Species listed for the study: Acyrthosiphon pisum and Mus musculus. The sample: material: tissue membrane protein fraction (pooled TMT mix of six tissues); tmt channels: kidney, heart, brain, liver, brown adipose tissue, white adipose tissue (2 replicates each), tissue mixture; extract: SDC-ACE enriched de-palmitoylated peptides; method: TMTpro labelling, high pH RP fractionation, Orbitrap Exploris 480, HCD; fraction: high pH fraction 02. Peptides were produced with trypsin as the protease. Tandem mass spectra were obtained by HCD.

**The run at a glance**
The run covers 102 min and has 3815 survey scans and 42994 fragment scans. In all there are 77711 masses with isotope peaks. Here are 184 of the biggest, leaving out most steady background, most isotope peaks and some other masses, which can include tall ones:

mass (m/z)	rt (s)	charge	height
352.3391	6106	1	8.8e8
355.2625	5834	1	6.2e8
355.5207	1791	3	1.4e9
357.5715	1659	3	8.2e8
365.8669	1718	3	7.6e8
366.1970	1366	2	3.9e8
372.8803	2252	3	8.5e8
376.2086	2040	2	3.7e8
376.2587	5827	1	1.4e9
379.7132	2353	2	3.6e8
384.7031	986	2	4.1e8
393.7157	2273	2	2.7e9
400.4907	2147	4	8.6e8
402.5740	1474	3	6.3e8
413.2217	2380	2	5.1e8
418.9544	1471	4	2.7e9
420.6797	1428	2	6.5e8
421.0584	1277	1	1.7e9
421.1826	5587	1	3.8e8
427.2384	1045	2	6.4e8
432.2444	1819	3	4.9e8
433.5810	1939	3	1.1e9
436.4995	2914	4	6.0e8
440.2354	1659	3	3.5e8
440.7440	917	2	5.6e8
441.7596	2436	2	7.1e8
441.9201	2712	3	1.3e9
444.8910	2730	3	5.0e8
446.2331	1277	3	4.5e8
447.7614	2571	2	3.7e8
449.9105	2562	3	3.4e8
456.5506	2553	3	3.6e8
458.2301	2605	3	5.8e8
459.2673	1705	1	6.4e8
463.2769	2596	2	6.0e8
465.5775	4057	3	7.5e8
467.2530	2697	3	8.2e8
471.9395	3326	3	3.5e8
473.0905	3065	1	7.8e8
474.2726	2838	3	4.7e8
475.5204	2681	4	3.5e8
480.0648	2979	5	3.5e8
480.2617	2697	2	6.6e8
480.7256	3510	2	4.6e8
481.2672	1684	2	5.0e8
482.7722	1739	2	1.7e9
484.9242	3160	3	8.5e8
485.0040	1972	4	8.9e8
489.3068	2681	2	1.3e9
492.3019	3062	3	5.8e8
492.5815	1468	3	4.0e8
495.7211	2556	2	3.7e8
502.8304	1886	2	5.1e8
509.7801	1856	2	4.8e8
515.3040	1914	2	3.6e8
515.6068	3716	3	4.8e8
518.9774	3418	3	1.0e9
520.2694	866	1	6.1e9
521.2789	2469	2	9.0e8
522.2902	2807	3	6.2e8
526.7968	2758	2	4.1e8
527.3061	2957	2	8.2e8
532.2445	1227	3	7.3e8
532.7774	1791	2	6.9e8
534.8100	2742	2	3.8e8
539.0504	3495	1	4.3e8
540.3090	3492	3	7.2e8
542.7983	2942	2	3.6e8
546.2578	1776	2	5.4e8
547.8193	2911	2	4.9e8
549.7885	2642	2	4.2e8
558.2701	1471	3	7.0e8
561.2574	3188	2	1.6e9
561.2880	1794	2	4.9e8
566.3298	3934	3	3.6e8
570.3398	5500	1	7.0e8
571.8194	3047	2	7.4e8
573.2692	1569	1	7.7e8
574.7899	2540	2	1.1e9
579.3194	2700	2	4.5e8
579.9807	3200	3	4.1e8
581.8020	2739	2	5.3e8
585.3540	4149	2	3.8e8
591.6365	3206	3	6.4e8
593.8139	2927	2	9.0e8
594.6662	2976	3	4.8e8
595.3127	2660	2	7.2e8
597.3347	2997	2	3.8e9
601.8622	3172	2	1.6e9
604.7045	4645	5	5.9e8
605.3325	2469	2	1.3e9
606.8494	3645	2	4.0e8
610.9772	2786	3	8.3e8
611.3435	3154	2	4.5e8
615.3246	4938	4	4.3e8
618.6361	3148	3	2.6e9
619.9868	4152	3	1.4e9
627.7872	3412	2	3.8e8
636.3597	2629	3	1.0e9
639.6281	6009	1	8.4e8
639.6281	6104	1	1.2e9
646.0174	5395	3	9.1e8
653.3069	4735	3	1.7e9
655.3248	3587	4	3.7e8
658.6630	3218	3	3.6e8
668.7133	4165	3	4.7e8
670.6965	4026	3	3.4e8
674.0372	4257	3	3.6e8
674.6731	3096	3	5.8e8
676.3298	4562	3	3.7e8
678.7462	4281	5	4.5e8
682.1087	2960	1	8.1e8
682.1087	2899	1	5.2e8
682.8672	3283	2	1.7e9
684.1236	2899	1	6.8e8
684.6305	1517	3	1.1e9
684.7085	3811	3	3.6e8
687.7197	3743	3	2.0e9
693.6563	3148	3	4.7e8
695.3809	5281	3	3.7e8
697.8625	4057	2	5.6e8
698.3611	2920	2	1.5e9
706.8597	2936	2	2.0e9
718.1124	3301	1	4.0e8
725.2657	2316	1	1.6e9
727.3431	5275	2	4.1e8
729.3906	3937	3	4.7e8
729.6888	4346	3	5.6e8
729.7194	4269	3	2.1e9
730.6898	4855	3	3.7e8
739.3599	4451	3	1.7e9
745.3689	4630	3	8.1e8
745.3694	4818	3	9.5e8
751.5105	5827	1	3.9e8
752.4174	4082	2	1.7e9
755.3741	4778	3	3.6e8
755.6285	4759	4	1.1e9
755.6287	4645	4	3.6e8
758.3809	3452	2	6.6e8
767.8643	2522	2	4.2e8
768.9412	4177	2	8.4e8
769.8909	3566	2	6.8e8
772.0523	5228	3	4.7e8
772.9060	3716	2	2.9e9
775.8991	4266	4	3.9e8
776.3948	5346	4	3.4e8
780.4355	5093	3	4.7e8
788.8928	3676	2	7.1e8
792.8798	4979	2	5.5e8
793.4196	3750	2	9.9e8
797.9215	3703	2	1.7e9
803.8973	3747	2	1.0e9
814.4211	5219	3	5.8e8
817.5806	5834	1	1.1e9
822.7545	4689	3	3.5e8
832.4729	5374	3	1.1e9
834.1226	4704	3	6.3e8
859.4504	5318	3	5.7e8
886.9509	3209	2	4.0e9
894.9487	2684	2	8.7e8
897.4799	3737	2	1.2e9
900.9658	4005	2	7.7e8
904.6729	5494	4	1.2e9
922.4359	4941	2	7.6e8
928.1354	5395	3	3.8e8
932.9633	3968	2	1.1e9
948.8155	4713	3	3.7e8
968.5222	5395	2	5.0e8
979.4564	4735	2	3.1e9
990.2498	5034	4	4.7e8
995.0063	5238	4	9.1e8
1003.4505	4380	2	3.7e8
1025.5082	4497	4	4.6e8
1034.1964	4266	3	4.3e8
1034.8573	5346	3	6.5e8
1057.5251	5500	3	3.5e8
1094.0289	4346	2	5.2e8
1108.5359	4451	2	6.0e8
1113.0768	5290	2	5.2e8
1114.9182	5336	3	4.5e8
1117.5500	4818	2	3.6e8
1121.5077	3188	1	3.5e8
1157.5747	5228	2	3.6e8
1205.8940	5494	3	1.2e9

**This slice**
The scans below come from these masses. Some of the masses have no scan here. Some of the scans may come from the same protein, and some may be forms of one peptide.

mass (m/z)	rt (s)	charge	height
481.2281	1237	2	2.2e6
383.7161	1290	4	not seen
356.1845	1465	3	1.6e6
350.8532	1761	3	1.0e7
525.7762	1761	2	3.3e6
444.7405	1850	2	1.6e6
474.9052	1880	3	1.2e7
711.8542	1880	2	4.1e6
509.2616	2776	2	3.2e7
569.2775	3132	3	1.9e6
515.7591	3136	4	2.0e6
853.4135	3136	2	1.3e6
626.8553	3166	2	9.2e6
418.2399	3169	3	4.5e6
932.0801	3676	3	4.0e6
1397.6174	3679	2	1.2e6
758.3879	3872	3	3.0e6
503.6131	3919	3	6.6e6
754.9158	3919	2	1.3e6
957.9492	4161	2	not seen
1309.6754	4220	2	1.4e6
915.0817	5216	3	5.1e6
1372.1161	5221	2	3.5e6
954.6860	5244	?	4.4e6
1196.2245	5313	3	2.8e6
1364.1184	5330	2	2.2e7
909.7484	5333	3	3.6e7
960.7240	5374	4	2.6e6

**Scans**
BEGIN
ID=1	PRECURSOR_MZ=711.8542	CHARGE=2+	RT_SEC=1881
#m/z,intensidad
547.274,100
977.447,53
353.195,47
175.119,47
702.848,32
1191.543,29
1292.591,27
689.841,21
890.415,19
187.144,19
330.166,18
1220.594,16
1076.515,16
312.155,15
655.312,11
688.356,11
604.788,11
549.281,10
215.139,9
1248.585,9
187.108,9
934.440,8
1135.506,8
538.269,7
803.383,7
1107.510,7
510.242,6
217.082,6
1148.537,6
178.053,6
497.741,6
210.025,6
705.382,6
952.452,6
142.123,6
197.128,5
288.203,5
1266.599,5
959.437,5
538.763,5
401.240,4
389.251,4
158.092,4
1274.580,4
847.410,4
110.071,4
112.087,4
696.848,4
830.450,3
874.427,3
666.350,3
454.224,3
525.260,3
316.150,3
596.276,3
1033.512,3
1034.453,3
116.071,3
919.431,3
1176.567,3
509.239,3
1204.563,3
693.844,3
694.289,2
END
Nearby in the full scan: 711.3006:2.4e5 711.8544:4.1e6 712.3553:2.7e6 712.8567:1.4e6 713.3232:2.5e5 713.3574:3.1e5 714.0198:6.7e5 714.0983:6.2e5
Possible sequences:
* ITDVSSDRC[Carbamidomethyl]TIR, 99%
Source protein: Titin (Ttn, A2ASS6)
Ions assigned: [(112.087, "imm(R-NH3)"), (158.092, "y1-NH3"), (175.119, "y1"), (187.108, "int VS"), (187.144, "a2"), (197.128, "b2-H2O"), (215.139, "b2"), (217.082, "int TD"), (288.203, "y2"), (312.155, "b3-H2O"), (316.150, "int TDV"), (330.166, "b3"), (389.251, "y3"), (454.224, "y7(2+)"), (497.741, "y8(2+)"), (538.269, "y9-H2O(2+)"), (538.763, "y9-NH3(2+)"), (547.274, "y9(2+)"), (549.281, "y4"), (596.276, "y10-NH3(2+)"), (604.788, "y10(2+)"), (655.312, "y11(2+)"), (688.356, "y5-NH3"), (702.848, "parent-H2O(2+)"), (705.382, "y5"), (803.383, "y6-NH3"), (874.427, "b8"), (890.415, "y7-NH3"), (977.447, "y8-NH3"), (1034.453, "b9"), (1076.515, "y9-NH3"), (1107.510, "a10"), (1135.506, "b10"), (1191.543, "y10-NH3"), (1220.594, "a11"), (1248.585, "b11"), (1292.591, "y11-NH3")]

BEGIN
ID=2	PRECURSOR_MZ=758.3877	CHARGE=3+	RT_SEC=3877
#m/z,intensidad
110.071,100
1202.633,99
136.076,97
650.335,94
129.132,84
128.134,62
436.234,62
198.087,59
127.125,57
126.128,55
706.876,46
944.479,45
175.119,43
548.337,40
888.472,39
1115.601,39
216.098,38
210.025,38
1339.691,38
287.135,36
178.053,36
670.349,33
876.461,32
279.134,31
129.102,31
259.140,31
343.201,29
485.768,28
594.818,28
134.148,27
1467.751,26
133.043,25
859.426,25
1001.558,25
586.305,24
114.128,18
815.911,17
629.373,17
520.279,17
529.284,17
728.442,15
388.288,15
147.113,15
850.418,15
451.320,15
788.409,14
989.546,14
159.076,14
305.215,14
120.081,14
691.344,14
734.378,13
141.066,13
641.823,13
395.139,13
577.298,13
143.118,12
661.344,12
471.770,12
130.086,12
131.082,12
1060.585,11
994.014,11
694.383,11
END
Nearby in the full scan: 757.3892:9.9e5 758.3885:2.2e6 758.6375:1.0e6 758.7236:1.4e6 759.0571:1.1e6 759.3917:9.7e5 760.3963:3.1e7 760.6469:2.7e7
Possible sequences:
* ASGAVGLSYGAHSNLC[Carbamidomethyl]VNQIVR, 99%
Source protein: Isovaleryl-CoA dehydrogenase, mitochondrial (Ivd, Q9JHI5)
Ions assigned: [(110.071, "imm(H)"), (131.082, "a2"), (133.043, "imm(C(cam))"), (136.076, "imm(Y)"), (141.066, "b2-H2O"), (159.076, "b2"), (175.119, "y1"), (198.087, "b3-H2O"), (216.098, "b3"), (259.140, "a4"), (287.135, "b4"), (629.373, "y5"), (661.344, "y11-H2O(2+)"), (670.349, "y11(2+)"), (728.442, "y6"), (734.378, "y13(2+)"), (815.911, "y14(2+)"), (850.418, "y15-H2O(2+)"), (859.426, "y15(2+)"), (888.472, "y7"), (944.479, "y17(2+)"), (994.014, "y18(2+)"), (1001.558, "y8"), (1115.601, "y9"), (1202.633, "y10"), (1339.691, "y11"), (1467.751, "y13")]

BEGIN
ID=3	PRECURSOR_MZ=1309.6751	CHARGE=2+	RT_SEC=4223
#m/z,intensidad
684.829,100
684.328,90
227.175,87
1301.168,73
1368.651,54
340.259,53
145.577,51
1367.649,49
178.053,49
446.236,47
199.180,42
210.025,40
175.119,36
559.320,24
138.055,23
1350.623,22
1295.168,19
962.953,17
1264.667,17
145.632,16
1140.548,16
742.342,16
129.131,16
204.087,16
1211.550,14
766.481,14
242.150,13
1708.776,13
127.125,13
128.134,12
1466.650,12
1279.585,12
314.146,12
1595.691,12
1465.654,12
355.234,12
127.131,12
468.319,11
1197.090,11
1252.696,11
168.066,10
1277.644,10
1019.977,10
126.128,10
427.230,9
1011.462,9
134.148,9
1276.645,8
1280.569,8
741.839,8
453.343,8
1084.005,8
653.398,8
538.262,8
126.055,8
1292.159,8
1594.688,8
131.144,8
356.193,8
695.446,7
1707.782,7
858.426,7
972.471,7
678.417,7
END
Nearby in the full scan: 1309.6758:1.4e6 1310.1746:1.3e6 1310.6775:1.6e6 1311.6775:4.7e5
Possible sequences:
* ILIIQNAQLEDAGSYNC[Carbamidomethyl]RLPSSR, 90%
Source protein: Titin (Ttn, A2ASS6)
Ions assigned: [(175.119, "y1"), (199.180, "a2"), (227.175, "b2"), (242.150, "int IQ"), (314.146, "int QNA"), (340.259, "b3"), (355.234, "int IIQ"), (356.193, "int IQN"), (427.230, "int IQNA"), (446.236, "y4"), (453.343, "b4"), (468.319, "int LIIQ"), (559.320, "y5"), (678.417, "b6-NH3"), (684.328, "y12(2+)"), (684.829, "y12(2+) iso1"), (695.446, "b6"), (741.839, "y13(2+)"), (766.481, "b7"), (858.426, "y7-NH3"), (972.471, "y8-NH3"), (1279.585, "y11-NH3"), (1301.168, "parent-NH3(2+)"), (1350.623, "y12-NH3"), (1367.649, "y12"), (1368.651, "y12 iso1"), (1465.654, "y13-NH3"), (1466.650, "y13-NH3 iso1"), (1594.688, "y14-NH3"), (1595.691, "y14-NH3 iso1"), (1707.782, "y15-NH3"), (1708.776, "y15-NH3 iso1")]

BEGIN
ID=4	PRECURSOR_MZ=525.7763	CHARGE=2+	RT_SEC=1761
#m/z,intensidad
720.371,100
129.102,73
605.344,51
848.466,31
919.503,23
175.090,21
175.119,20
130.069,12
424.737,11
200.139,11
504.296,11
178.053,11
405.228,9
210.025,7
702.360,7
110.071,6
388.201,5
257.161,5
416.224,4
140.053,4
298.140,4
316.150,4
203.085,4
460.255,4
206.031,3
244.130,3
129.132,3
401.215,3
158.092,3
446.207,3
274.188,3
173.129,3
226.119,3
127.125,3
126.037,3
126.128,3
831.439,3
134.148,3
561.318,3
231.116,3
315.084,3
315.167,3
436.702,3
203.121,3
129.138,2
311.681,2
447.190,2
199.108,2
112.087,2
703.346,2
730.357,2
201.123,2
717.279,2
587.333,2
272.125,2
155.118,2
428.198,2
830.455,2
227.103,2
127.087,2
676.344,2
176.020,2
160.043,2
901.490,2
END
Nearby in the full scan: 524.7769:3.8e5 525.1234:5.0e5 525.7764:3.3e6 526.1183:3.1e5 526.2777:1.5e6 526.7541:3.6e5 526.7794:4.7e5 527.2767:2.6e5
Possible sequences:
* MAKDTVMVR, 99%
Source protein: Titin (Ttn, A2ASS6)
Ions assigned: [(112.087, "imm(R-NH3)"), (158.092, "y1-NH3"), (173.129, "int TV-CO"), (175.090, "a2"), (175.119, "y1"), (200.139, "int AK"), (201.123, "int TV"), (203.085, "b2"), (203.121, "int VM-CO"), (231.116, "int VM"), (244.130, "int KD"), (257.161, "y2-NH3"), (274.188, "y2"), (298.140, "int DTV-H2O"), (315.167, "int AKD"), (316.150, "int DTV"), (388.201, "y3-NH3"), (405.228, "y3"), (416.224, "y7-NH3(2+)"), (424.737, "y7(2+)"), (428.198, "b4-H2O"), (446.207, "b4"), (447.190, "int DTVM"), (460.255, "y8(2+)"), (504.296, "y4"), (587.333, "y5-H2O"), (605.344, "y5"), (702.360, "y6-H2O"), (703.346, "y6-NH3"), (720.371, "y6"), (830.455, "y7-H2O"), (831.439, "y7-NH3"), (848.466, "y7"), (901.490, "y8-H2O"), (919.503, "y8")]

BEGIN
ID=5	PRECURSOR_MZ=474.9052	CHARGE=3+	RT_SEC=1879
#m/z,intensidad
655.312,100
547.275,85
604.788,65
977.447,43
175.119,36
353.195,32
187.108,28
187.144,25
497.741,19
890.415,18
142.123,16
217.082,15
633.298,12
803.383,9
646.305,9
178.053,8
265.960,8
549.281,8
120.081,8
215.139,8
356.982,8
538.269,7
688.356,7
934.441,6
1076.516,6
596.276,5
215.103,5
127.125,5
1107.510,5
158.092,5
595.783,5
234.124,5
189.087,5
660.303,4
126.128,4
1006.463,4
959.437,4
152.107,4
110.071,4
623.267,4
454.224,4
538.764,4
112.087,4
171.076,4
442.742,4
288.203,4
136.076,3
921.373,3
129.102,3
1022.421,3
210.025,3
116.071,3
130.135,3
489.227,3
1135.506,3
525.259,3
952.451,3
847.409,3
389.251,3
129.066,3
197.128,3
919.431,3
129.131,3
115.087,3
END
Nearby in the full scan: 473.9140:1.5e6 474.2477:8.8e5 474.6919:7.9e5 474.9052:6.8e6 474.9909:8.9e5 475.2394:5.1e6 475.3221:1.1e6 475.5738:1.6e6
The same neutral mass as scan 1, at another charge and at about the same time. The peaks in common include that scan's y2, y3, y4, y7(2+), y8(2+), y9(2+), y10(2+) and y11(2+).
Possible sequences:
* ITDVSSDRC[Carbamidomethyl]TIR, 99%
Source protein: Titin (Ttn, A2ASS6)
Ions assigned: [(112.087, "imm(R-NH3)"), (158.092, "y1-NH3"), (175.119, "y1"), (187.108, "int VS"), (187.144, "a2"), (189.087, "int TD-CO"), (197.128, "b2-H2O"), (215.103, "int DV"), (215.139, "b2"), (217.082, "int TD"), (288.203, "y2"), (353.195, "y5(2+)"), (389.251, "y3"), (454.224, "y7(2+)"), (489.227, "y8-NH3(2+)"), (497.741, "y8(2+)"), (538.269, "y9-H2O(2+)"), (538.764, "y9-NH3(2+)"), (547.275, "y9(2+)"), (549.281, "y4"), (595.783, "y10-H2O(2+)"), (596.276, "y10-NH3(2+)"), (604.788, "y10(2+)"), (646.305, "y11-H2O(2+)"), (655.312, "y11(2+)"), (688.356, "y5-NH3"), (803.383, "y6-NH3"), (890.415, "y7-NH3"), (977.447, "y8-NH3"), (1076.516, "y9-NH3"), (1107.510, "a10"), (1135.506, "b10")]

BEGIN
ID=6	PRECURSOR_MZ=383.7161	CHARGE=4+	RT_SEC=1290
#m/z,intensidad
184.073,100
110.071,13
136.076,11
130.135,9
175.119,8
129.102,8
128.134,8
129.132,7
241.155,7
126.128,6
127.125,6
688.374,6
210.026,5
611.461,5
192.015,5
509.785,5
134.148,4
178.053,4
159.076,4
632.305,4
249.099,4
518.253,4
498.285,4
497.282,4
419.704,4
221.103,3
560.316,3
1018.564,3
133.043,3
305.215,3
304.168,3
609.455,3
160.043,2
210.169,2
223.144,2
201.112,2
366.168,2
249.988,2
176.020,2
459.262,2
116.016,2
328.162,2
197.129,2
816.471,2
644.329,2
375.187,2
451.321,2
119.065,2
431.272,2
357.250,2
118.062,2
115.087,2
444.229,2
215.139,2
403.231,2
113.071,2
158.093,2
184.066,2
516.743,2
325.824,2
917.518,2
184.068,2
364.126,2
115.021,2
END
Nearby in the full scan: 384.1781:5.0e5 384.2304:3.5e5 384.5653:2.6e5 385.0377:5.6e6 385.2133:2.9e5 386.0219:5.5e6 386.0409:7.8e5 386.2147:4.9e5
Possible sequences:
* ITGEITTKQEQKR, 90%
Source protein: Titin (Ttn, A2ASS6)
Ions assigned: [(158.093, "y1-NH3"), (175.119, "y1"), (197.129, "b2-H2O"), (215.139, "b2"), (431.272, "y3"), (459.262, "y7(2+)"), (509.785, "y8(2+)"), (560.316, "y4"), (688.374, "y5"), (816.471, "y6"), (917.518, "y7"), (1018.564, "y8")]

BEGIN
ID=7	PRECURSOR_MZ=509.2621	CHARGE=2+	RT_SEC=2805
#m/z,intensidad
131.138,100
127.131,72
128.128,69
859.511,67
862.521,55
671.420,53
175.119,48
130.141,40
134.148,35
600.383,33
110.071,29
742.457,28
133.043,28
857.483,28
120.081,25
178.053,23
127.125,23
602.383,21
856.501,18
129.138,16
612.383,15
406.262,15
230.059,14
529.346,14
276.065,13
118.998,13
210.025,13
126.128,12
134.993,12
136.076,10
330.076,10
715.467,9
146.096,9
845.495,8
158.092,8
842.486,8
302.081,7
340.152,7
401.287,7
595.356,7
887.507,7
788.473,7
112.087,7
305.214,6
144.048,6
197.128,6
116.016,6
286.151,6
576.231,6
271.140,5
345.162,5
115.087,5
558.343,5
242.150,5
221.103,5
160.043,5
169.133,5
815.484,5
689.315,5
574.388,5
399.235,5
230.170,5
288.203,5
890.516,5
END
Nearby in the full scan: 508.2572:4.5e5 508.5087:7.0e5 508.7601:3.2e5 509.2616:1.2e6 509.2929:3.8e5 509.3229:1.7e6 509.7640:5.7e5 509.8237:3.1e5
Possible sequences:
* C[Carbamidomethyl]N[Deamidated]AAAQLIR, 99%
Source protein: Titin (Ttn, A2ASS6)
Ions assigned: [(112.087, "imm(R-NH3)"), (133.043, "a1"), (158.092, "y1-NH3"), (175.119, "y1"), (271.140, "int AAQ"), (276.065, "b2"), (288.203, "y2"), (330.076, "b3-NH3"), (401.287, "y3"), (529.346, "y4"), (600.383, "y5"), (671.420, "y6"), (742.457, "y7"), (857.483, "y8")]

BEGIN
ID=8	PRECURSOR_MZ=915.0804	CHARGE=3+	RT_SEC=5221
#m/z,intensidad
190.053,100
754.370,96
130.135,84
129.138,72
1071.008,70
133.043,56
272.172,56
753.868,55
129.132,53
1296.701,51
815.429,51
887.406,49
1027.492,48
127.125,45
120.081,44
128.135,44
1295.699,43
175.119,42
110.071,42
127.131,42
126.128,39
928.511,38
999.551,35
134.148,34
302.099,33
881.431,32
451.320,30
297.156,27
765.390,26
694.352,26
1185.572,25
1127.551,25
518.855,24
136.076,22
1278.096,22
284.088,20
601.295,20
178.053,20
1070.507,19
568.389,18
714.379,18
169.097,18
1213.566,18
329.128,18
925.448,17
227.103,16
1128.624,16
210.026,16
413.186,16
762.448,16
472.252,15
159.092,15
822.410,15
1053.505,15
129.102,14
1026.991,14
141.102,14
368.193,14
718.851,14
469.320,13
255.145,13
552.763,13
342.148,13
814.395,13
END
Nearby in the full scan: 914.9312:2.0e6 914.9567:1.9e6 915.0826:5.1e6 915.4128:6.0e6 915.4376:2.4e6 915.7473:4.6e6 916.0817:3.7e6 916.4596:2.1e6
Possible sequences:
* [Acetyl]-M[Oxidation]EGDLSGFNIDAPRWDQC[Carbamidomethyl]TFLGR, 90%
Source protein: Sideroflexin-2 (Sfxn2, Q925N2)
Ions assigned: [(120.081, "imm(F)"), (133.043, "imm(C(cam))"), (159.092, "imm(W)"), (175.119, "y1"), (190.053, "b1"), (753.868, "y12(2+)"), (754.370, "y12(2+) iso1"), (881.431, "y7"), (1026.991, "y17(2+)"), (1070.507, "y18(2+)")]

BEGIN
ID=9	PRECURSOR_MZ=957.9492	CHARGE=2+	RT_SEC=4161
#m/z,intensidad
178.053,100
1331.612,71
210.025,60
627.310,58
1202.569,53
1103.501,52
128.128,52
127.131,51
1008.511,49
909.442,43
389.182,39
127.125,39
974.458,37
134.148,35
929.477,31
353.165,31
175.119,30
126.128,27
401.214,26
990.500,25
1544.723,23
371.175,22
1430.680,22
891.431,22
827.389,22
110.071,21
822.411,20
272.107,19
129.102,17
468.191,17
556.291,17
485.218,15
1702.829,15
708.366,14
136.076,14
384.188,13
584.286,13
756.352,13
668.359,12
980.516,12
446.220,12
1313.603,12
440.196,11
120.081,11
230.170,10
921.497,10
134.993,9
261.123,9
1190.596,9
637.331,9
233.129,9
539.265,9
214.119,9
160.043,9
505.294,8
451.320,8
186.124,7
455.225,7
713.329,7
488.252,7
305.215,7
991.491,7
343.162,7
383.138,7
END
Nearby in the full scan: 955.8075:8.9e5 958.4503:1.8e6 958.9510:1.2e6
Possible sequences:
* C[Pyro-carbamidomethyl]KVNVEVEFAEPEPER, 75%
* other, 25%
Source protein: Titin (Ttn, A2ASS6), if the peptide is right
Ions assigned: [(120.081, "imm(F)"), (175.119, "y1"), (186.124, "int VN-CO"), (214.119, "int VN"), (272.107, "b2"), (343.162, "int NVE"), (353.165, "b3-H2O"), (371.175, "b3"), (384.188, "y3-NH3"), (401.214, "y3"), (468.191, "b4-NH3"), (485.218, "b4"), (556.291, "a5"), (584.286, "b5"), (627.310, "y5"), (713.329, "b6"), (756.352, "y6"), (827.389, "y7"), (974.458, "y8"), (1103.501, "y9"), (1202.569, "y10"), (1313.603, "y11-H2O"), (1331.612, "y11"), (1430.680, "y12"), (1544.723, "y13")]

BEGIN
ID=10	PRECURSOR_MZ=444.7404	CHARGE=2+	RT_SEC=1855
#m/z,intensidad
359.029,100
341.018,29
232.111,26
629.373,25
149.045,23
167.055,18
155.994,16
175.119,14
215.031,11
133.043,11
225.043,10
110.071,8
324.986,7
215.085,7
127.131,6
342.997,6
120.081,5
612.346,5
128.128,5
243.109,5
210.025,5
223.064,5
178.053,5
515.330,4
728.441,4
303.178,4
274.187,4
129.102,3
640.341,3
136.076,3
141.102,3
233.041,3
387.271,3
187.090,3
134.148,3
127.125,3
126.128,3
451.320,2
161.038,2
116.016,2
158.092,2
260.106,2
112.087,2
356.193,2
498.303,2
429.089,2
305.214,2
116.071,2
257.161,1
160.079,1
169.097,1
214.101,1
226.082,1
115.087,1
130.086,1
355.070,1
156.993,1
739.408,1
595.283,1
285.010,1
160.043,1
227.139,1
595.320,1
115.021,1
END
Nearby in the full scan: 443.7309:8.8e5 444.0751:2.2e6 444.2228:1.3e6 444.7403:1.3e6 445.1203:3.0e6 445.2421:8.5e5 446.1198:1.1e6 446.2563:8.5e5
Relative to scan 2, the neutral mass is about 1384.68 Da lighter. Shared peaks include that scan's y1, y5 and y6.
Possible sequences:
* C[Carbamidomethyl]VNQIVR, 99%
Source protein: Isovaleryl-CoA dehydrogenase, mitochondrial (Ivd, Q9JHI5)
Ions assigned: [(112.087, "imm(R-NH3)"), (133.043, "a1"), (158.092, "y1-NH3"), (175.119, "y1"), (232.111, "a2"), (257.161, "y2-NH3"), (260.106, "b2"), (274.187, "y2"), (356.193, "int NQI"), (387.271, "y3"), (498.303, "y4-NH3"), (515.330, "y4"), (612.346, "y5-NH3"), (629.373, "y5"), (728.441, "y6")]

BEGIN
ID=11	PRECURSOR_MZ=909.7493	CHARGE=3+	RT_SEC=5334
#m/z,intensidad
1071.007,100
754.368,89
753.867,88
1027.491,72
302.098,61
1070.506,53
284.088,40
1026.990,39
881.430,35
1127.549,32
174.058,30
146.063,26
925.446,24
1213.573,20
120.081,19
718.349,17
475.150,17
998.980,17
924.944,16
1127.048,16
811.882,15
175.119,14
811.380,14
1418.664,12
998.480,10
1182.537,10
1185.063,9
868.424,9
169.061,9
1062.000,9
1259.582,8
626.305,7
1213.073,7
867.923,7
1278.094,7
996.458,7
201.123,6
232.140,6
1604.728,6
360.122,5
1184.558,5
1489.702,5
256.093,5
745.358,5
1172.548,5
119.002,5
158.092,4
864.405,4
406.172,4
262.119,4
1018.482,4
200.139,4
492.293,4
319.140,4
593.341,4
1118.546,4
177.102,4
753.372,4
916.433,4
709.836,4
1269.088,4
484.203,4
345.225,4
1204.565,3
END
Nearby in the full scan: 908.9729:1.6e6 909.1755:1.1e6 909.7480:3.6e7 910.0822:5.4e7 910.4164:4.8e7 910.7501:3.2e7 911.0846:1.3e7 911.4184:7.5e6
Compared with scan 8, this peptide measures about 15.99 Da lighter. Shared peaks include that scan's y1, y7, y12(2+), y17(2+) and y18(2+). Moved by the same mass: scan 8's b1 to 174.058.
Possible sequences:
* [Acetyl]-MEGDLSGFNIDAPRWDQC[Carbamidomethyl]TFLGR, 99%
Source protein: Sideroflexin-2 (Sfxn2, Q925N2)
Ions assigned: [(120.081, "imm(F)"), (146.063, "a1"), (158.092, "y1-NH3"), (174.058, "b1"), (175.119, "y1"), (201.123, "int LS"), (232.140, "y2"), (262.119, "int FN"), (284.088, "int EGD-H2O"), (302.098, "int EGD"), (319.140, "int GFN"), (345.225, "y3"), (360.122, "b3"), (406.172, "int SGFN"), (475.150, "b4"), (492.293, "y4"), (593.341, "y5"), (709.836, "y11-NH3(2+)"), (718.349, "y11(2+)"), (745.358, "y12-NH3(2+)"), (753.372, "y6"), (753.867, "y12(2+)"), (754.368, "y12(2+) iso1"), (811.380, "y13(2+)"), (811.882, "y13(2+) iso1"), (864.405, "y7-NH3"), (867.923, "y14(2+)"), (868.424, "y14(2+) iso1"), (881.430, "y7"), (916.433, "y15-NH3(2+)"), (924.944, "y15(2+)"), (925.446, "y15(2+) iso1"), (996.458, "y8"), (998.480, "y16(2+)"), (998.980, "y16(2+) iso1"), (1018.482, "y17-NH3(2+)"), (1026.990, "y17(2+)"), (1027.491, "y17(2+) iso1"), (1062.000, "y18-NH3(2+)"), (1070.506, "y18(2+)"), (1071.007, "y18(2+) iso1"), (1127.048, "y19(2+)"), (1127.549, "y19(2+) iso1"), (1182.537, "y9"), (1184.558, "y20(2+)"), (1185.063, "y20(2+) iso1"), (1204.565, "y21-NH3(2+)"), (1213.073, "y21(2+)"), (1213.573, "y21(2+) iso1"), (1269.088, "y22-NH3(2+)"), (1418.664, "y11-NH3"), (1489.702, "y12-NH3"), (1604.728, "y13-NH3")]

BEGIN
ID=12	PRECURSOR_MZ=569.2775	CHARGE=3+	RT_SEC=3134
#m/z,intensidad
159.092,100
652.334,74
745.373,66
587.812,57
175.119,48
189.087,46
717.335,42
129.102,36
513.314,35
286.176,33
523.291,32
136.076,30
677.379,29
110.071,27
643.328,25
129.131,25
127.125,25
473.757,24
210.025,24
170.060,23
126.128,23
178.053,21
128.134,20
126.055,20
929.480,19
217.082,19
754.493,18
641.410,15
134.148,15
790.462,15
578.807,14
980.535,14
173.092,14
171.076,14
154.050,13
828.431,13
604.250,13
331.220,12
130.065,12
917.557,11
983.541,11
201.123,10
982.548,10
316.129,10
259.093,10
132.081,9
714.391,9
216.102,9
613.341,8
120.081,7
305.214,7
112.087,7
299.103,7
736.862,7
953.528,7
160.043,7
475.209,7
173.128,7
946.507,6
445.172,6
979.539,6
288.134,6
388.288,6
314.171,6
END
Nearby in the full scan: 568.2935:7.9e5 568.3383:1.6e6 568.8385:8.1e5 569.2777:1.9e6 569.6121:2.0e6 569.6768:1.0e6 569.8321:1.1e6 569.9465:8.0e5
Possible sequences:
* SEWEEVTNTAVERR, 99%
Source protein: Titin (Ttn, A2ASS6)
Ions assigned: [(112.087, "imm(R-NH3)"), (159.092, "imm(W)"), (173.092, "int TA"), (173.128, "int VT-CO"), (175.119, "y1"), (189.087, "a2"), (201.123, "int VT"), (217.082, "b2"), (259.093, "int EE"), (288.134, "int EW-CO"), (316.129, "int EW"), (331.220, "y2"), (445.172, "int EWE"), (473.757, "y8(2+)"), (523.291, "y9(2+)"), (578.807, "y10-H2O(2+)"), (587.812, "y10(2+)"), (613.341, "y5-NH3"), (643.328, "y11-H2O(2+)"), (652.334, "y11(2+)"), (714.391, "y6-NH3"), (736.862, "y12-NH3(2+)"), (745.373, "y12(2+)"), (828.431, "y7-NH3"), (929.480, "y8-NH3"), (946.507, "y8")]

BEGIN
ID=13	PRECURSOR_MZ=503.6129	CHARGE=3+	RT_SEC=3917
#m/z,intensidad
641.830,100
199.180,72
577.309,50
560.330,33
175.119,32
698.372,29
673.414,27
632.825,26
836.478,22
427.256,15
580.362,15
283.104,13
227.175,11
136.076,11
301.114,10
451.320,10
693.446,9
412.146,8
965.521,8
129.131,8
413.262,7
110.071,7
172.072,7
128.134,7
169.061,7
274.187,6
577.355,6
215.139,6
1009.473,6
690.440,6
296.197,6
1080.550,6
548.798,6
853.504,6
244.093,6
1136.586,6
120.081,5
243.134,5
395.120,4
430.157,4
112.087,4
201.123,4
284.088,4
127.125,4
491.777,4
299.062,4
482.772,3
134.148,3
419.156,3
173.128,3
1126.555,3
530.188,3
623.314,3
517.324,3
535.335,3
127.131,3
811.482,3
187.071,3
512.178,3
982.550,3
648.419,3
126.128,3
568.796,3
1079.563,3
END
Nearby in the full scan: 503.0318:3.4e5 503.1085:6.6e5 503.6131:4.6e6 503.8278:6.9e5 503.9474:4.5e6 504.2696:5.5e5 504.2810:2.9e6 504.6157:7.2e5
Possible sequences:
* LIEGNEYIFRVR, 99%
Source protein: Titin (Ttn, A2ASS6)
Ions assigned: [(112.087, "imm(R-NH3)"), (120.081, "imm(F)"), (136.076, "imm(Y)"), (169.061, "int EG-H2O"), (172.072, "int GN"), (175.119, "y1"), (187.071, "int EG"), (199.180, "a2"), (215.139, "int IE-CO"), (227.175, "b2"), (243.134, "int IE"), (244.093, "int NE"), (274.187, "y2"), (283.104, "int EGN-H2O"), (301.114, "int EGN"), (413.262, "y3-NH3"), (427.256, "y6(2+)"), (430.157, "int EGNE"), (482.772, "y7-H2O(2+)"), (491.777, "y7(2+)"), (548.798, "y8(2+)"), (560.330, "y4-NH3"), (568.796, "y9-NH3(2+)"), (577.309, "y9(2+)"), (577.355, "y4"), (632.825, "y10-H2O(2+)"), (641.830, "y10(2+)"), (673.414, "y5-NH3"), (690.440, "y5"), (698.372, "y11(2+)"), (836.478, "y6-NH3"), (853.504, "y6"), (965.521, "y7-NH3"), (982.550, "y7"), (1079.563, "y8-NH3"), (1136.586, "y9-NH3")]

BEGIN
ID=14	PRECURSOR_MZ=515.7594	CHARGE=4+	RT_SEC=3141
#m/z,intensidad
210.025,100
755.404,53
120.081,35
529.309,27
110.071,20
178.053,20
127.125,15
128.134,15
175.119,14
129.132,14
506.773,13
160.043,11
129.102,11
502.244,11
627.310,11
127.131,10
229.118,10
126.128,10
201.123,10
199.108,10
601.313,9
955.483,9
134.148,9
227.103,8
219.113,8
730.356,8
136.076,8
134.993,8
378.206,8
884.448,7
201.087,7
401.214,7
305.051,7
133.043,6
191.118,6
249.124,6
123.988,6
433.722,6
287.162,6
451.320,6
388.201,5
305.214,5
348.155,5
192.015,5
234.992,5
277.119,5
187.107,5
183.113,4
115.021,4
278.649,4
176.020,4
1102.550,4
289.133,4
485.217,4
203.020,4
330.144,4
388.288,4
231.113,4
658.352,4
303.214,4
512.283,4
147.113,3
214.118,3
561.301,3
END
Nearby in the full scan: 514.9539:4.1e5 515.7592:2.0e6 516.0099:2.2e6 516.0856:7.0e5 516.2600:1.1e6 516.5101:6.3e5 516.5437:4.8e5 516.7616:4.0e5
Possible sequences:
* C[Carbamidomethyl]KVNVEVEFAEPEPERK, 99%
Source protein: Titin (Ttn, A2ASS6)
Ions assigned: [(120.081, "imm(F)"), (129.102, "y1-H2O"), (133.043, "a1"), (147.113, "y1"), (289.133, "b2"), (303.214, "y2"), (330.144, "int EFA-H2O"), (348.155, "int EFA"), (378.206, "y6(2+)"), (388.201, "b3"), (433.722, "y7-H2O(2+)"), (485.217, "b4-NH3"), (502.244, "b4"), (512.283, "y4-NH3"), (529.309, "y4"), (601.313, "b5"), (658.352, "y5"), (730.356, "b6"), (755.404, "y6"), (884.448, "y7"), (955.483, "y8"), (1102.550, "y9")]

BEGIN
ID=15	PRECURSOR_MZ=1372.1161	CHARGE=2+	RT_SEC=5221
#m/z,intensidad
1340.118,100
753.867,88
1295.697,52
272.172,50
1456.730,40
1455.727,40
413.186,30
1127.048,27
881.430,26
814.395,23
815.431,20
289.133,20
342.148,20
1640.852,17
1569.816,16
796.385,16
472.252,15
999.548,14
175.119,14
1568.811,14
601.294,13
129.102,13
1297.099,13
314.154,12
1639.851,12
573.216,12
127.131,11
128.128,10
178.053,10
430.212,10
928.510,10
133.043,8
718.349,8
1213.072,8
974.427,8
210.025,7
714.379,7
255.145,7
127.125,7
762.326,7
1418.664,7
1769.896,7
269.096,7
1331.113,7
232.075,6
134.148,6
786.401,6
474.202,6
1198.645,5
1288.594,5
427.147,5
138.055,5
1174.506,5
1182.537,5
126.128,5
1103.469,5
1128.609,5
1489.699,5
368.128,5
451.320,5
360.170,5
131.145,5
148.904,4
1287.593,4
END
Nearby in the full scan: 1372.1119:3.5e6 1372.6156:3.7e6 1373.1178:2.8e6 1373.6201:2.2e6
Same neutral mass as scan 8, at another charge and at about the same time. Recurring here: scan 8's y1, y7 and y12(2+).
Possible sequences:
* [Acetyl]-M[Oxidation]EGDLSGFNIDAPRWDQC[Carbamidomethyl]TFLGR, 90%
Source protein: Sideroflexin-2 (Sfxn2, Q925N2)
Ions assigned: [(133.043, "imm(C(cam))"), (175.119, "y1"), (427.147, "b4-CH4SO"), (718.349, "y11(2+)"), (753.867, "y12(2+)"), (881.430, "y7"), (1127.048, "y19(2+)"), (1182.537, "y9"), (1213.072, "y21(2+)"), (1340.118, "parent-CH4SO(2+)"), (1418.664, "y11-NH3"), (1489.699, "y12-NH3")]

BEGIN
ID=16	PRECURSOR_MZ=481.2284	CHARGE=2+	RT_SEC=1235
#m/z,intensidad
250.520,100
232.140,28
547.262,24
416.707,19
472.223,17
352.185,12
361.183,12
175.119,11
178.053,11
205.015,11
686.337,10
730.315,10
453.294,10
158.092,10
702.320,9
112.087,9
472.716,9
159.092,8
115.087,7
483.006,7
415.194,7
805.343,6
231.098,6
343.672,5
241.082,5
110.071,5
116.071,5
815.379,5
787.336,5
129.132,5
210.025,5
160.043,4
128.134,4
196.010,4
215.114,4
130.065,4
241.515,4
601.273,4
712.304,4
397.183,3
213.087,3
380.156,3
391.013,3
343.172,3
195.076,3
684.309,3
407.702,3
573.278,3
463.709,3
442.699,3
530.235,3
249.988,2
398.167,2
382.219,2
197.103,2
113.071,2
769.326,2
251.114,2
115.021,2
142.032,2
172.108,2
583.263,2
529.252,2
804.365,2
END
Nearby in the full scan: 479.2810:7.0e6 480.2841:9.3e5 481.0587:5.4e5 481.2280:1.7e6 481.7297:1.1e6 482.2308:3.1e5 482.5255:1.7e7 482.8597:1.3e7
Possible sequences:
* EERWEGR, 99%
Source protein: Titin (Ttn, A2ASS6)
Ions assigned: [(112.087, "imm(R-NH3)"), (158.092, "y1-NH3"), (159.092, "imm(W)"), (175.119, "y1"), (215.114, "y2-NH3"), (231.098, "a2"), (232.140, "y2"), (241.082, "b2-H2O"), (343.172, "y3-H2O"), (343.672, "y5-NH3(2+)"), (352.185, "y5(2+)"), (361.183, "y3"), (397.183, "b3-H2O"), (398.167, "b3-NH3"), (407.702, "y6-H2O(2+)"), (415.194, "b3"), (416.707, "y6(2+)"), (472.223, "parent-H2O(2+)"), (472.716, "parent-NH3(2+)"), (529.252, "y4-H2O"), (530.235, "y4-NH3"), (547.262, "y4"), (573.278, "a4"), (583.263, "b4-H2O"), (601.273, "b4"), (686.337, "y5-NH3"), (702.320, "a5"), (712.304, "b5-H2O"), (730.315, "b5"), (769.326, "b6-H2O"), (787.336, "b6"), (815.379, "y6-NH3")]

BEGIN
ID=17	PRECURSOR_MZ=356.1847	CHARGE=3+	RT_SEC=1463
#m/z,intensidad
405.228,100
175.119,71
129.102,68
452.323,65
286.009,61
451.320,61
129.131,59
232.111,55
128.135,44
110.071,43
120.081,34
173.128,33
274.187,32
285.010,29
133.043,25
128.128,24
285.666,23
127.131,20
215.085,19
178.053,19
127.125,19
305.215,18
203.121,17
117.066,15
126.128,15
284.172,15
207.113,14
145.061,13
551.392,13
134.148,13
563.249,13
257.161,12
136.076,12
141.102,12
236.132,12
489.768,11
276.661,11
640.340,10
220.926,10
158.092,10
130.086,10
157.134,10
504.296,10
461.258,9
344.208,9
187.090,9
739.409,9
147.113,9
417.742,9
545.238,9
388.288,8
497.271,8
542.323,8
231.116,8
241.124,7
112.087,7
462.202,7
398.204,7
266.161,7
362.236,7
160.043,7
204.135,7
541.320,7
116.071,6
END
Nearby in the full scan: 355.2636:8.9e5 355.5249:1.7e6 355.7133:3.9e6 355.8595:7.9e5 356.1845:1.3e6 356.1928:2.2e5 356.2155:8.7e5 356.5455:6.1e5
Relative to scan 4, the neutral mass is about 15.99 Da heavier. Shared peaks include scan 4's y1, y2, y3 and y4. Moved by the same mass: that scan's b4 to 462.202.
Possible sequences:
* M[Oxidation]AKDTVMVR, 99%
Source protein: Titin (Ttn, A2ASS6)
Ions assigned: [(112.087, "imm(R-NH3)"), (158.092, "y1-NH3"), (175.119, "y1"), (257.161, "y2-NH3"), (274.187, "y2"), (398.204, "b4-CH4SO"), (405.228, "y3"), (462.202, "b4"), (504.296, "y4"), (545.238, "b5-H2O"), (563.249, "b5")]

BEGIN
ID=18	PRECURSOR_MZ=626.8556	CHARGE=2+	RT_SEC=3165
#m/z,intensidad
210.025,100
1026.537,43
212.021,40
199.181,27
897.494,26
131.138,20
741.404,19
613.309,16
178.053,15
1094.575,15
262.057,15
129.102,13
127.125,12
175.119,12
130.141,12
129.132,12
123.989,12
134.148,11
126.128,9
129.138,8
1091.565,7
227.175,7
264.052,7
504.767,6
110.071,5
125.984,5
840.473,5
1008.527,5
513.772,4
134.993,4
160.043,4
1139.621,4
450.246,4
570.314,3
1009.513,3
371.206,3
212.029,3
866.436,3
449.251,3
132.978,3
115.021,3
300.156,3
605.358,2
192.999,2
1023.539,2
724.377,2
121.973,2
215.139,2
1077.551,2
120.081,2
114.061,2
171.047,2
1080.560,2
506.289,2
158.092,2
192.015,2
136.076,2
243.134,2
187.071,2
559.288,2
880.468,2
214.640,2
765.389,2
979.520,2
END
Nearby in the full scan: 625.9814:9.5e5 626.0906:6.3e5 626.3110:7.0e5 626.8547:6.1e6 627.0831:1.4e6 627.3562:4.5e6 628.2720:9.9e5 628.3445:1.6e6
Possible sequences:
* LIEGVKYQFR, 99%
Source protein: Titin (Ttn, A2ASS6)
Ions assigned: [(120.081, "imm(F)"), (136.076, "imm(Y)"), (158.092, "y1-NH3"), (175.119, "y1"), (199.181, "a2"), (227.175, "b2"), (300.156, "int IEG"), (371.206, "y5(2+)"), (449.251, "y7(2+)"), (450.246, "y3"), (504.767, "y8-H2O(2+)"), (513.772, "y8(2+)"), (570.314, "y9(2+)"), (613.309, "y4"), (724.377, "y5-NH3"), (741.404, "y5"), (840.473, "y6"), (880.468, "y7-NH3"), (897.494, "y7"), (1008.527, "y8-H2O"), (1009.513, "y8-NH3"), (1026.537, "y8"), (1139.621, "y9")]

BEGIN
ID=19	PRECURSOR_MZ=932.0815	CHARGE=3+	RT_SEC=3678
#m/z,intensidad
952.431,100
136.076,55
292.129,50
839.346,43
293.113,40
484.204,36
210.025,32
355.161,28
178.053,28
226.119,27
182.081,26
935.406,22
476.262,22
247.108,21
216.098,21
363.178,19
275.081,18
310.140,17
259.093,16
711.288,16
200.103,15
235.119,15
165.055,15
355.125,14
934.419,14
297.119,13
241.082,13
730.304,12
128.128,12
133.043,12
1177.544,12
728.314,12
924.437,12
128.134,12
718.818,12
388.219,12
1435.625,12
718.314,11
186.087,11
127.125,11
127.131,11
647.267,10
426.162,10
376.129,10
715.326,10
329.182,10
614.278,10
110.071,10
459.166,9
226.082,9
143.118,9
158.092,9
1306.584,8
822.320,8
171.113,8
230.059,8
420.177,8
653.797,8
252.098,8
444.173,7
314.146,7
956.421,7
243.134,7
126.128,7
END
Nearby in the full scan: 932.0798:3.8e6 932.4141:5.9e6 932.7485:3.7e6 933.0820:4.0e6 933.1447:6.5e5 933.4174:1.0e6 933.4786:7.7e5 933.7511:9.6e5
Possible sequences:
* C[Carbamidomethyl]NTTPHQIPQEEYTATGLEENAQY, 90%
Source protein: Titin (Ttn, A2ASS6)
Ions assigned: [(110.071, "imm(H)"), (133.043, "a1"), (136.076, "imm(Y)"), (143.118, "int GL-CO"), (158.092, "int NA-CO"), (171.113, "int GL"), (182.081, "y1"), (186.087, "int NA"), (200.103, "int AQ"), (216.098, "int NT"), (226.119, "int PQ"), (235.119, "int PH"), (241.082, "int EE-H2O"), (243.134, "int LE"), (259.093, "int EE"), (275.081, "b2"), (292.129, "y2-H2O"), (293.113, "y2-NH3"), (310.140, "y2"), (314.146, "int NAQ"), (355.161, "int PQE"), (363.178, "int PHQ"), (376.129, "b3"), (420.177, "b7(2+)"), (444.173, "int EENA"), (459.166, "b4-H2O"), (476.262, "int PHQI"), (484.204, "int PQEE"), (647.267, "int PQEEY"), (653.797, "b11(2+)"), (711.288, "b6"), (718.314, "b12(2+)"), (718.818, "b12(2+) iso1"), (822.320, "b7-NH3"), (839.346, "b7"), (924.437, "a8"), (934.419, "b8-H2O"), (935.406, "b8-NH3"), (952.431, "b8"), (956.421, "b17-NH3(2+)"), (1177.544, "b10"), (1306.584, "b11"), (1435.625, "b12")]

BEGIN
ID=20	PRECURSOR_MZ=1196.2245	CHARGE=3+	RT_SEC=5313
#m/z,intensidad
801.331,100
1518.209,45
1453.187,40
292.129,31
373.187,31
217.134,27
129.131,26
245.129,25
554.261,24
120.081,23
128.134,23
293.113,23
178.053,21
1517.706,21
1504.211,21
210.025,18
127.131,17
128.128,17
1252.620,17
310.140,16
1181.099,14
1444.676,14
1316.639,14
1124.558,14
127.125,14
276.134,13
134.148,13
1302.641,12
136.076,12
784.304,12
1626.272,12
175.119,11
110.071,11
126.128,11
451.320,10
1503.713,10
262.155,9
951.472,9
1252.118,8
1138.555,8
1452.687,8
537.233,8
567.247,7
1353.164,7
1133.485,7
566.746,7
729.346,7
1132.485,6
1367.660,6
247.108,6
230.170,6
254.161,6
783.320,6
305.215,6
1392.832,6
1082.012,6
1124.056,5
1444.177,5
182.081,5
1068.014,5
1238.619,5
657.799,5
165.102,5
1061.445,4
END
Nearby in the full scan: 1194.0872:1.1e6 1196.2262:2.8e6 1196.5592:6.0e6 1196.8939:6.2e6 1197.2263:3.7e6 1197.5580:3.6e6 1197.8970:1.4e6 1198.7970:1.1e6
Possible sequences:
* RPSANC[Carbamidomethyl]DPYAVTEAIVRTC[Carbamidomethyl]LLNETGDEPFQY, 90%
Source protein: Glutamine synthetase (Glul, P15105)
Ions assigned: [(120.081, "imm(F)"), (136.076, "imm(Y)"), (182.081, "y1"), (254.161, "b2"), (292.129, "y2-H2O"), (293.113, "y2-NH3"), (310.140, "y2"), (373.187, "int PFQ"), (537.233, "y4-NH3"), (554.261, "y4"), (566.746, "b10(2+)"), (567.247, "b10(2+) iso1"), (657.799, "b12-H2O(2+)"), (783.320, "b7-H2O"), (784.304, "b7-NH3"), (801.331, "b7"), (1061.445, "b9"), (1132.485, "b10"), (1133.485, "b10 iso1"), (1444.177, "b26-NH3(2+)"), (1444.676, "b26-NH3(2+) iso1"), (1452.687, "b26(2+)")]

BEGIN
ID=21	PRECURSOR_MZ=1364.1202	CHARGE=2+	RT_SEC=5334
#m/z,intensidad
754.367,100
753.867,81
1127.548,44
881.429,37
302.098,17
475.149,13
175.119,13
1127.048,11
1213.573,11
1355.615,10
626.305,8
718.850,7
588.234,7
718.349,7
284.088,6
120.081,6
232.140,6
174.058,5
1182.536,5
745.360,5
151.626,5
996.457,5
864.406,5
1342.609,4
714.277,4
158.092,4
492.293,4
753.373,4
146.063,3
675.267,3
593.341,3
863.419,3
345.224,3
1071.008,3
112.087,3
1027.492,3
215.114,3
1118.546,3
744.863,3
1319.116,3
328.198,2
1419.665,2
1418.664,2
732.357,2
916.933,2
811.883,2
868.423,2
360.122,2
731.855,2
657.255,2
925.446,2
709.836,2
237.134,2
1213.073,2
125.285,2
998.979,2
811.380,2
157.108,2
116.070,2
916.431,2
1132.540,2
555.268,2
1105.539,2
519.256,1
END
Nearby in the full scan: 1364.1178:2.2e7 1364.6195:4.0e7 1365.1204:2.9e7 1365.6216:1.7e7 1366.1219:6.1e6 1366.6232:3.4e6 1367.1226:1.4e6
Same neutral mass as scan 11, at another charge and at about the same time. The peaks in common include scan 11's y7, y8, y9, y11(2+), y12(2+), y13(2+), y19(2+) and y21(2+).
Possible sequences:
* [Acetyl]-MEGDLSGFNIDAPRWDQC[Carbamidomethyl]TFLGR, 99%
Source protein: Sideroflexin-2 (Sfxn2, Q925N2)
Ions assigned: [(112.087, "imm(R-NH3)"), (120.081, "imm(F)"), (146.063, "a1"), (157.108, "y1-H2O"), (158.092, "y1-NH3"), (174.058, "b1"), (175.119, "y1"), (215.114, "y2-NH3"), (232.140, "y2"), (284.088, "int EGD-H2O"), (302.098, "int EGD"), (328.198, "y3-NH3"), (345.224, "y3"), (360.122, "b3"), (475.149, "b4"), (492.293, "y4"), (555.268, "int PRWD"), (588.234, "b5"), (593.341, "y5"), (657.255, "b6-H2O"), (675.267, "b6"), (709.836, "y11-NH3(2+)"), (714.277, "b7-H2O"), (718.349, "y11(2+)"), (718.850, "y11(2+) iso1"), (744.863, "y12-H2O(2+)"), (745.360, "y12-NH3(2+)"), (753.373, "y6"), (753.867, "y12(2+)"), (754.367, "y12(2+) iso1"), (811.380, "y13(2+)"), (811.883, "y13(2+) iso1"), (863.419, "y7-H2O"), (864.406, "y7-NH3"), (881.429, "y7"), (916.431, "y15-NH3(2+)"), (916.933, "y15-NH3(2+) iso1"), (996.457, "y8"), (1127.048, "y19(2+)"), (1182.536, "y9"), (1213.073, "y21(2+)"), (1355.615, "parent-NH3(2+)"), (1418.664, "y11-NH3"), (1419.665, "y11-NH3 iso1")]

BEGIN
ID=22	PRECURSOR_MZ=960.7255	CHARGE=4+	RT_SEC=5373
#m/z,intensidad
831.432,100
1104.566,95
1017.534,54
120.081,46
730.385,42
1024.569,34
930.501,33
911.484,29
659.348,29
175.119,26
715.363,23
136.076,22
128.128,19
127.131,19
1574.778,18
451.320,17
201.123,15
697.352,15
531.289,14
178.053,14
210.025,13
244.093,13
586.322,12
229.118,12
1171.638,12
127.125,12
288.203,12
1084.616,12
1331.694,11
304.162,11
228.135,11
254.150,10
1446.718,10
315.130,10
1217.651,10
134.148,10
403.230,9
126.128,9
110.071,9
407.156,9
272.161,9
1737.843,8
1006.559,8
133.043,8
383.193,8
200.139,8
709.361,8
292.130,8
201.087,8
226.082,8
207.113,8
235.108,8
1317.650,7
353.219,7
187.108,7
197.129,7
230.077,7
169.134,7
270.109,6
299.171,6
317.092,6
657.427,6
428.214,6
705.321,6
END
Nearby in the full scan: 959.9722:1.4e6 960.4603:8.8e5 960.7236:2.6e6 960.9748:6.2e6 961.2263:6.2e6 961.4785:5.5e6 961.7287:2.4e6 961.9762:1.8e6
Possible sequences:
* IGTVSQEPVLFSC[Carbamidomethyl]SVAENIAYGADNLSSVTAQQVER, 99%
Source protein: ATP-binding cassette sub-family B member 10, mitochondrial (Abcb10, Q9JI39)
Ions assigned: [(120.081, "imm(F)"), (133.043, "imm(C(cam))"), (136.076, "imm(Y)"), (169.134, "int PV-CO"), (175.119, "y1"), (187.108, "int VS"), (197.129, "int PV"), (200.139, "int NI-CO"), (201.087, "int AE"), (201.123, "int TV"), (207.113, "int FS-CO"), (226.082, "int EN-H2O"), (228.135, "int NI"), (229.118, "int VE"), (230.077, "int DN"), (235.108, "int FS"), (244.093, "int EN"), (254.150, "b3-H2O"), (272.161, "b3"), (292.130, "int AYG"), (299.171, "int NIA"), (304.162, "y2"), (315.130, "int AEN"), (353.219, "b4-H2O"), (403.230, "y3"), (407.156, "int YGAD"), (428.214, "int AENI"), (531.289, "y4"), (586.322, "b6"), (659.348, "y5"), (697.352, "b7-H2O"), (715.363, "b7"), (730.385, "y6"), (831.432, "y7"), (911.484, "b9"), (930.501, "y8"), (1006.559, "b10-H2O"), (1017.534, "y9"), (1024.569, "b10"), (1104.566, "y10"), (1171.638, "b11"), (1217.651, "y11"), (1331.694, "y12"), (1446.718, "y13"), (1574.778, "y15"), (1737.843, "y16")]

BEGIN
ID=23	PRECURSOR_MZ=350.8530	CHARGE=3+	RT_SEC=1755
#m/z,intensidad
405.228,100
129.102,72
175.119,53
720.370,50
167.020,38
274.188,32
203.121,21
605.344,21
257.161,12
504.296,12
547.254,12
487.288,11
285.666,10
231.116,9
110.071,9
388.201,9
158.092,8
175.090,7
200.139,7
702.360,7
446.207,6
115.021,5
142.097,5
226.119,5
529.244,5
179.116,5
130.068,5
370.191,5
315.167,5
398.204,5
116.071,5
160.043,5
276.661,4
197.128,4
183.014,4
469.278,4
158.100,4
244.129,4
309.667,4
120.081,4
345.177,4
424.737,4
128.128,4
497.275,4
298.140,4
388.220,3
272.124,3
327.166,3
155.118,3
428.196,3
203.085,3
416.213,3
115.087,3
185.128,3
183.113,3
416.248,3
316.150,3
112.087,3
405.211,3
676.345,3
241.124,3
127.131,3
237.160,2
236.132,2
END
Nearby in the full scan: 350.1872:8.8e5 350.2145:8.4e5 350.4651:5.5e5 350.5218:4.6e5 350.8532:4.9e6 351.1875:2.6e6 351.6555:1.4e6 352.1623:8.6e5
Same neutral mass as scan 4, at another charge and at about the same time. Recurring here: scan 4's b4, y1, y2, y3, y4, y5, y6 and y7(2+).
Possible sequences:
* MAKDTVMVR, 99%
Source protein: Titin (Ttn, A2ASS6)
Ions assigned: [(112.087, "imm(R-NH3)"), (158.092, "y1-NH3"), (175.090, "a2"), (175.119, "y1"), (200.139, "int AK"), (203.085, "b2"), (203.121, "int VM-CO"), (231.116, "int VM"), (244.129, "int KD"), (257.161, "y2-NH3"), (274.188, "y2"), (298.140, "int DTV-H2O"), (315.167, "int AKD"), (316.150, "int DTV"), (345.177, "parent-NH3(3+)"), (388.201, "y3-NH3"), (405.228, "y3"), (416.213, "int AKDT"), (424.737, "y7(2+)"), (428.196, "b4-H2O"), (446.207, "b4"), (504.296, "y4"), (529.244, "b5-H2O"), (547.254, "b5"), (605.344, "y5"), (702.360, "y6-H2O"), (720.370, "y6")]

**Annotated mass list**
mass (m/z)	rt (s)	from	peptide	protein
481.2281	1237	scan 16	EERWEGR	Ttn
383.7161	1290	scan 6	ITGEITTKQEQKR	Ttn
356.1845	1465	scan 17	M[Oxidation]AKDTVMVR	Ttn
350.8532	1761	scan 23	MAKDTVMVR	Ttn
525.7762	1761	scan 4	MAKDTVMVR	Ttn
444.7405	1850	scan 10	C[Carbamidomethyl]VNQIVR	Ivd
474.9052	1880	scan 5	ITDVSSDRC[Carbamidomethyl]TIR	Ttn
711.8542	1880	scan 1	ITDVSSDRC[Carbamidomethyl]TIR	Ttn
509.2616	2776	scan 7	C[Carbamidomethyl]N[Deamidated]AAAQLIR	Ttn
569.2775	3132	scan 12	SEWEEVTNTAVERR	Ttn
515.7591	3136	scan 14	C[Carbamidomethyl]KVNVEVEFAEPEPERK	Ttn
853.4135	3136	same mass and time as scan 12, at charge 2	SEWEEVTNTAVERR	Ttn
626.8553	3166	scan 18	LIEGVKYQFR	Ttn
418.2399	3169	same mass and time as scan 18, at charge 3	LIEGVKYQFR	Ttn
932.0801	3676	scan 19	C[Carbamidomethyl]NTTPHQIPQEEYTATGLEENAQY	Ttn
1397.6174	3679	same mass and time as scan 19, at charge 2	C[Carbamidomethyl]NTTPHQIPQEEYTATGLEENAQY	Ttn
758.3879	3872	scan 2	ASGAVGLSYGAHSNLC[Carbamidomethyl]VNQIVR	Ivd
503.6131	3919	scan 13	LIEGNEYIFRVR	Ttn
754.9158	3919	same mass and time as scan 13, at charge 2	LIEGNEYIFRVR	Ttn
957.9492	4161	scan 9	C[Pyro-carbamidomethyl]KVNVEVEFAEPEPER (uncertain)	Ttn, if the peptide is right
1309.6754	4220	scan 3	ILIIQNAQLEDAGSYNC[Carbamidomethyl]RLPSSR	Ttn
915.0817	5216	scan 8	[Acetyl]-M[Oxidation]EGDLSGFNIDAPRWDQC[Carbamidomethyl]TFLGR	Sfxn2
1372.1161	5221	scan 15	[Acetyl]-M[Oxidation]EGDLSGFNIDAPRWDQC[Carbamidomethyl]TFLGR	Sfxn2
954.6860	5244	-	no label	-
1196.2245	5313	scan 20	RPSANC[Carbamidomethyl]DPYAVTEAIVRTC[Carbamidomethyl]LLNETGDEPFQY	Glul
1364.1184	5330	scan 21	[Acetyl]-MEGDLSGFNIDAPRWDQC[Carbamidomethyl]TFLGR	Sfxn2
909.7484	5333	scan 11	[Acetyl]-MEGDLSGFNIDAPRWDQC[Carbamidomethyl]TFLGR	Sfxn2
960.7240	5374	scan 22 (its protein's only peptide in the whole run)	IGTVSQEPVLFSC[Carbamidomethyl]SVAENIAYGADNLSSVTAQQVER	Abcb10 (rests on one peptide)

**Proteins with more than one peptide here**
- Scans 1, 3, 4, 5, 6, 7, 12, 13, 14, 16, 17, 18, 19 and 23: 11 peptides of Titin (Ttn, A2ASS6). These scans cover residues 372-378, 538-550, 1231-1239, 1649-1665, 14307-14329, 17333-17346, 17457-17466, 20094-20105, 20149-20160, 20340-20348 and 21028-21051 of its 35213 residues. Scan 9 may belong here too.
- Scans 2 and 10: 2 peptides of Isovaleryl-CoA dehydrogenase, mitochondrial (Ivd, Q9JHI5). These scans cover residues 119-140 of its 424 residues.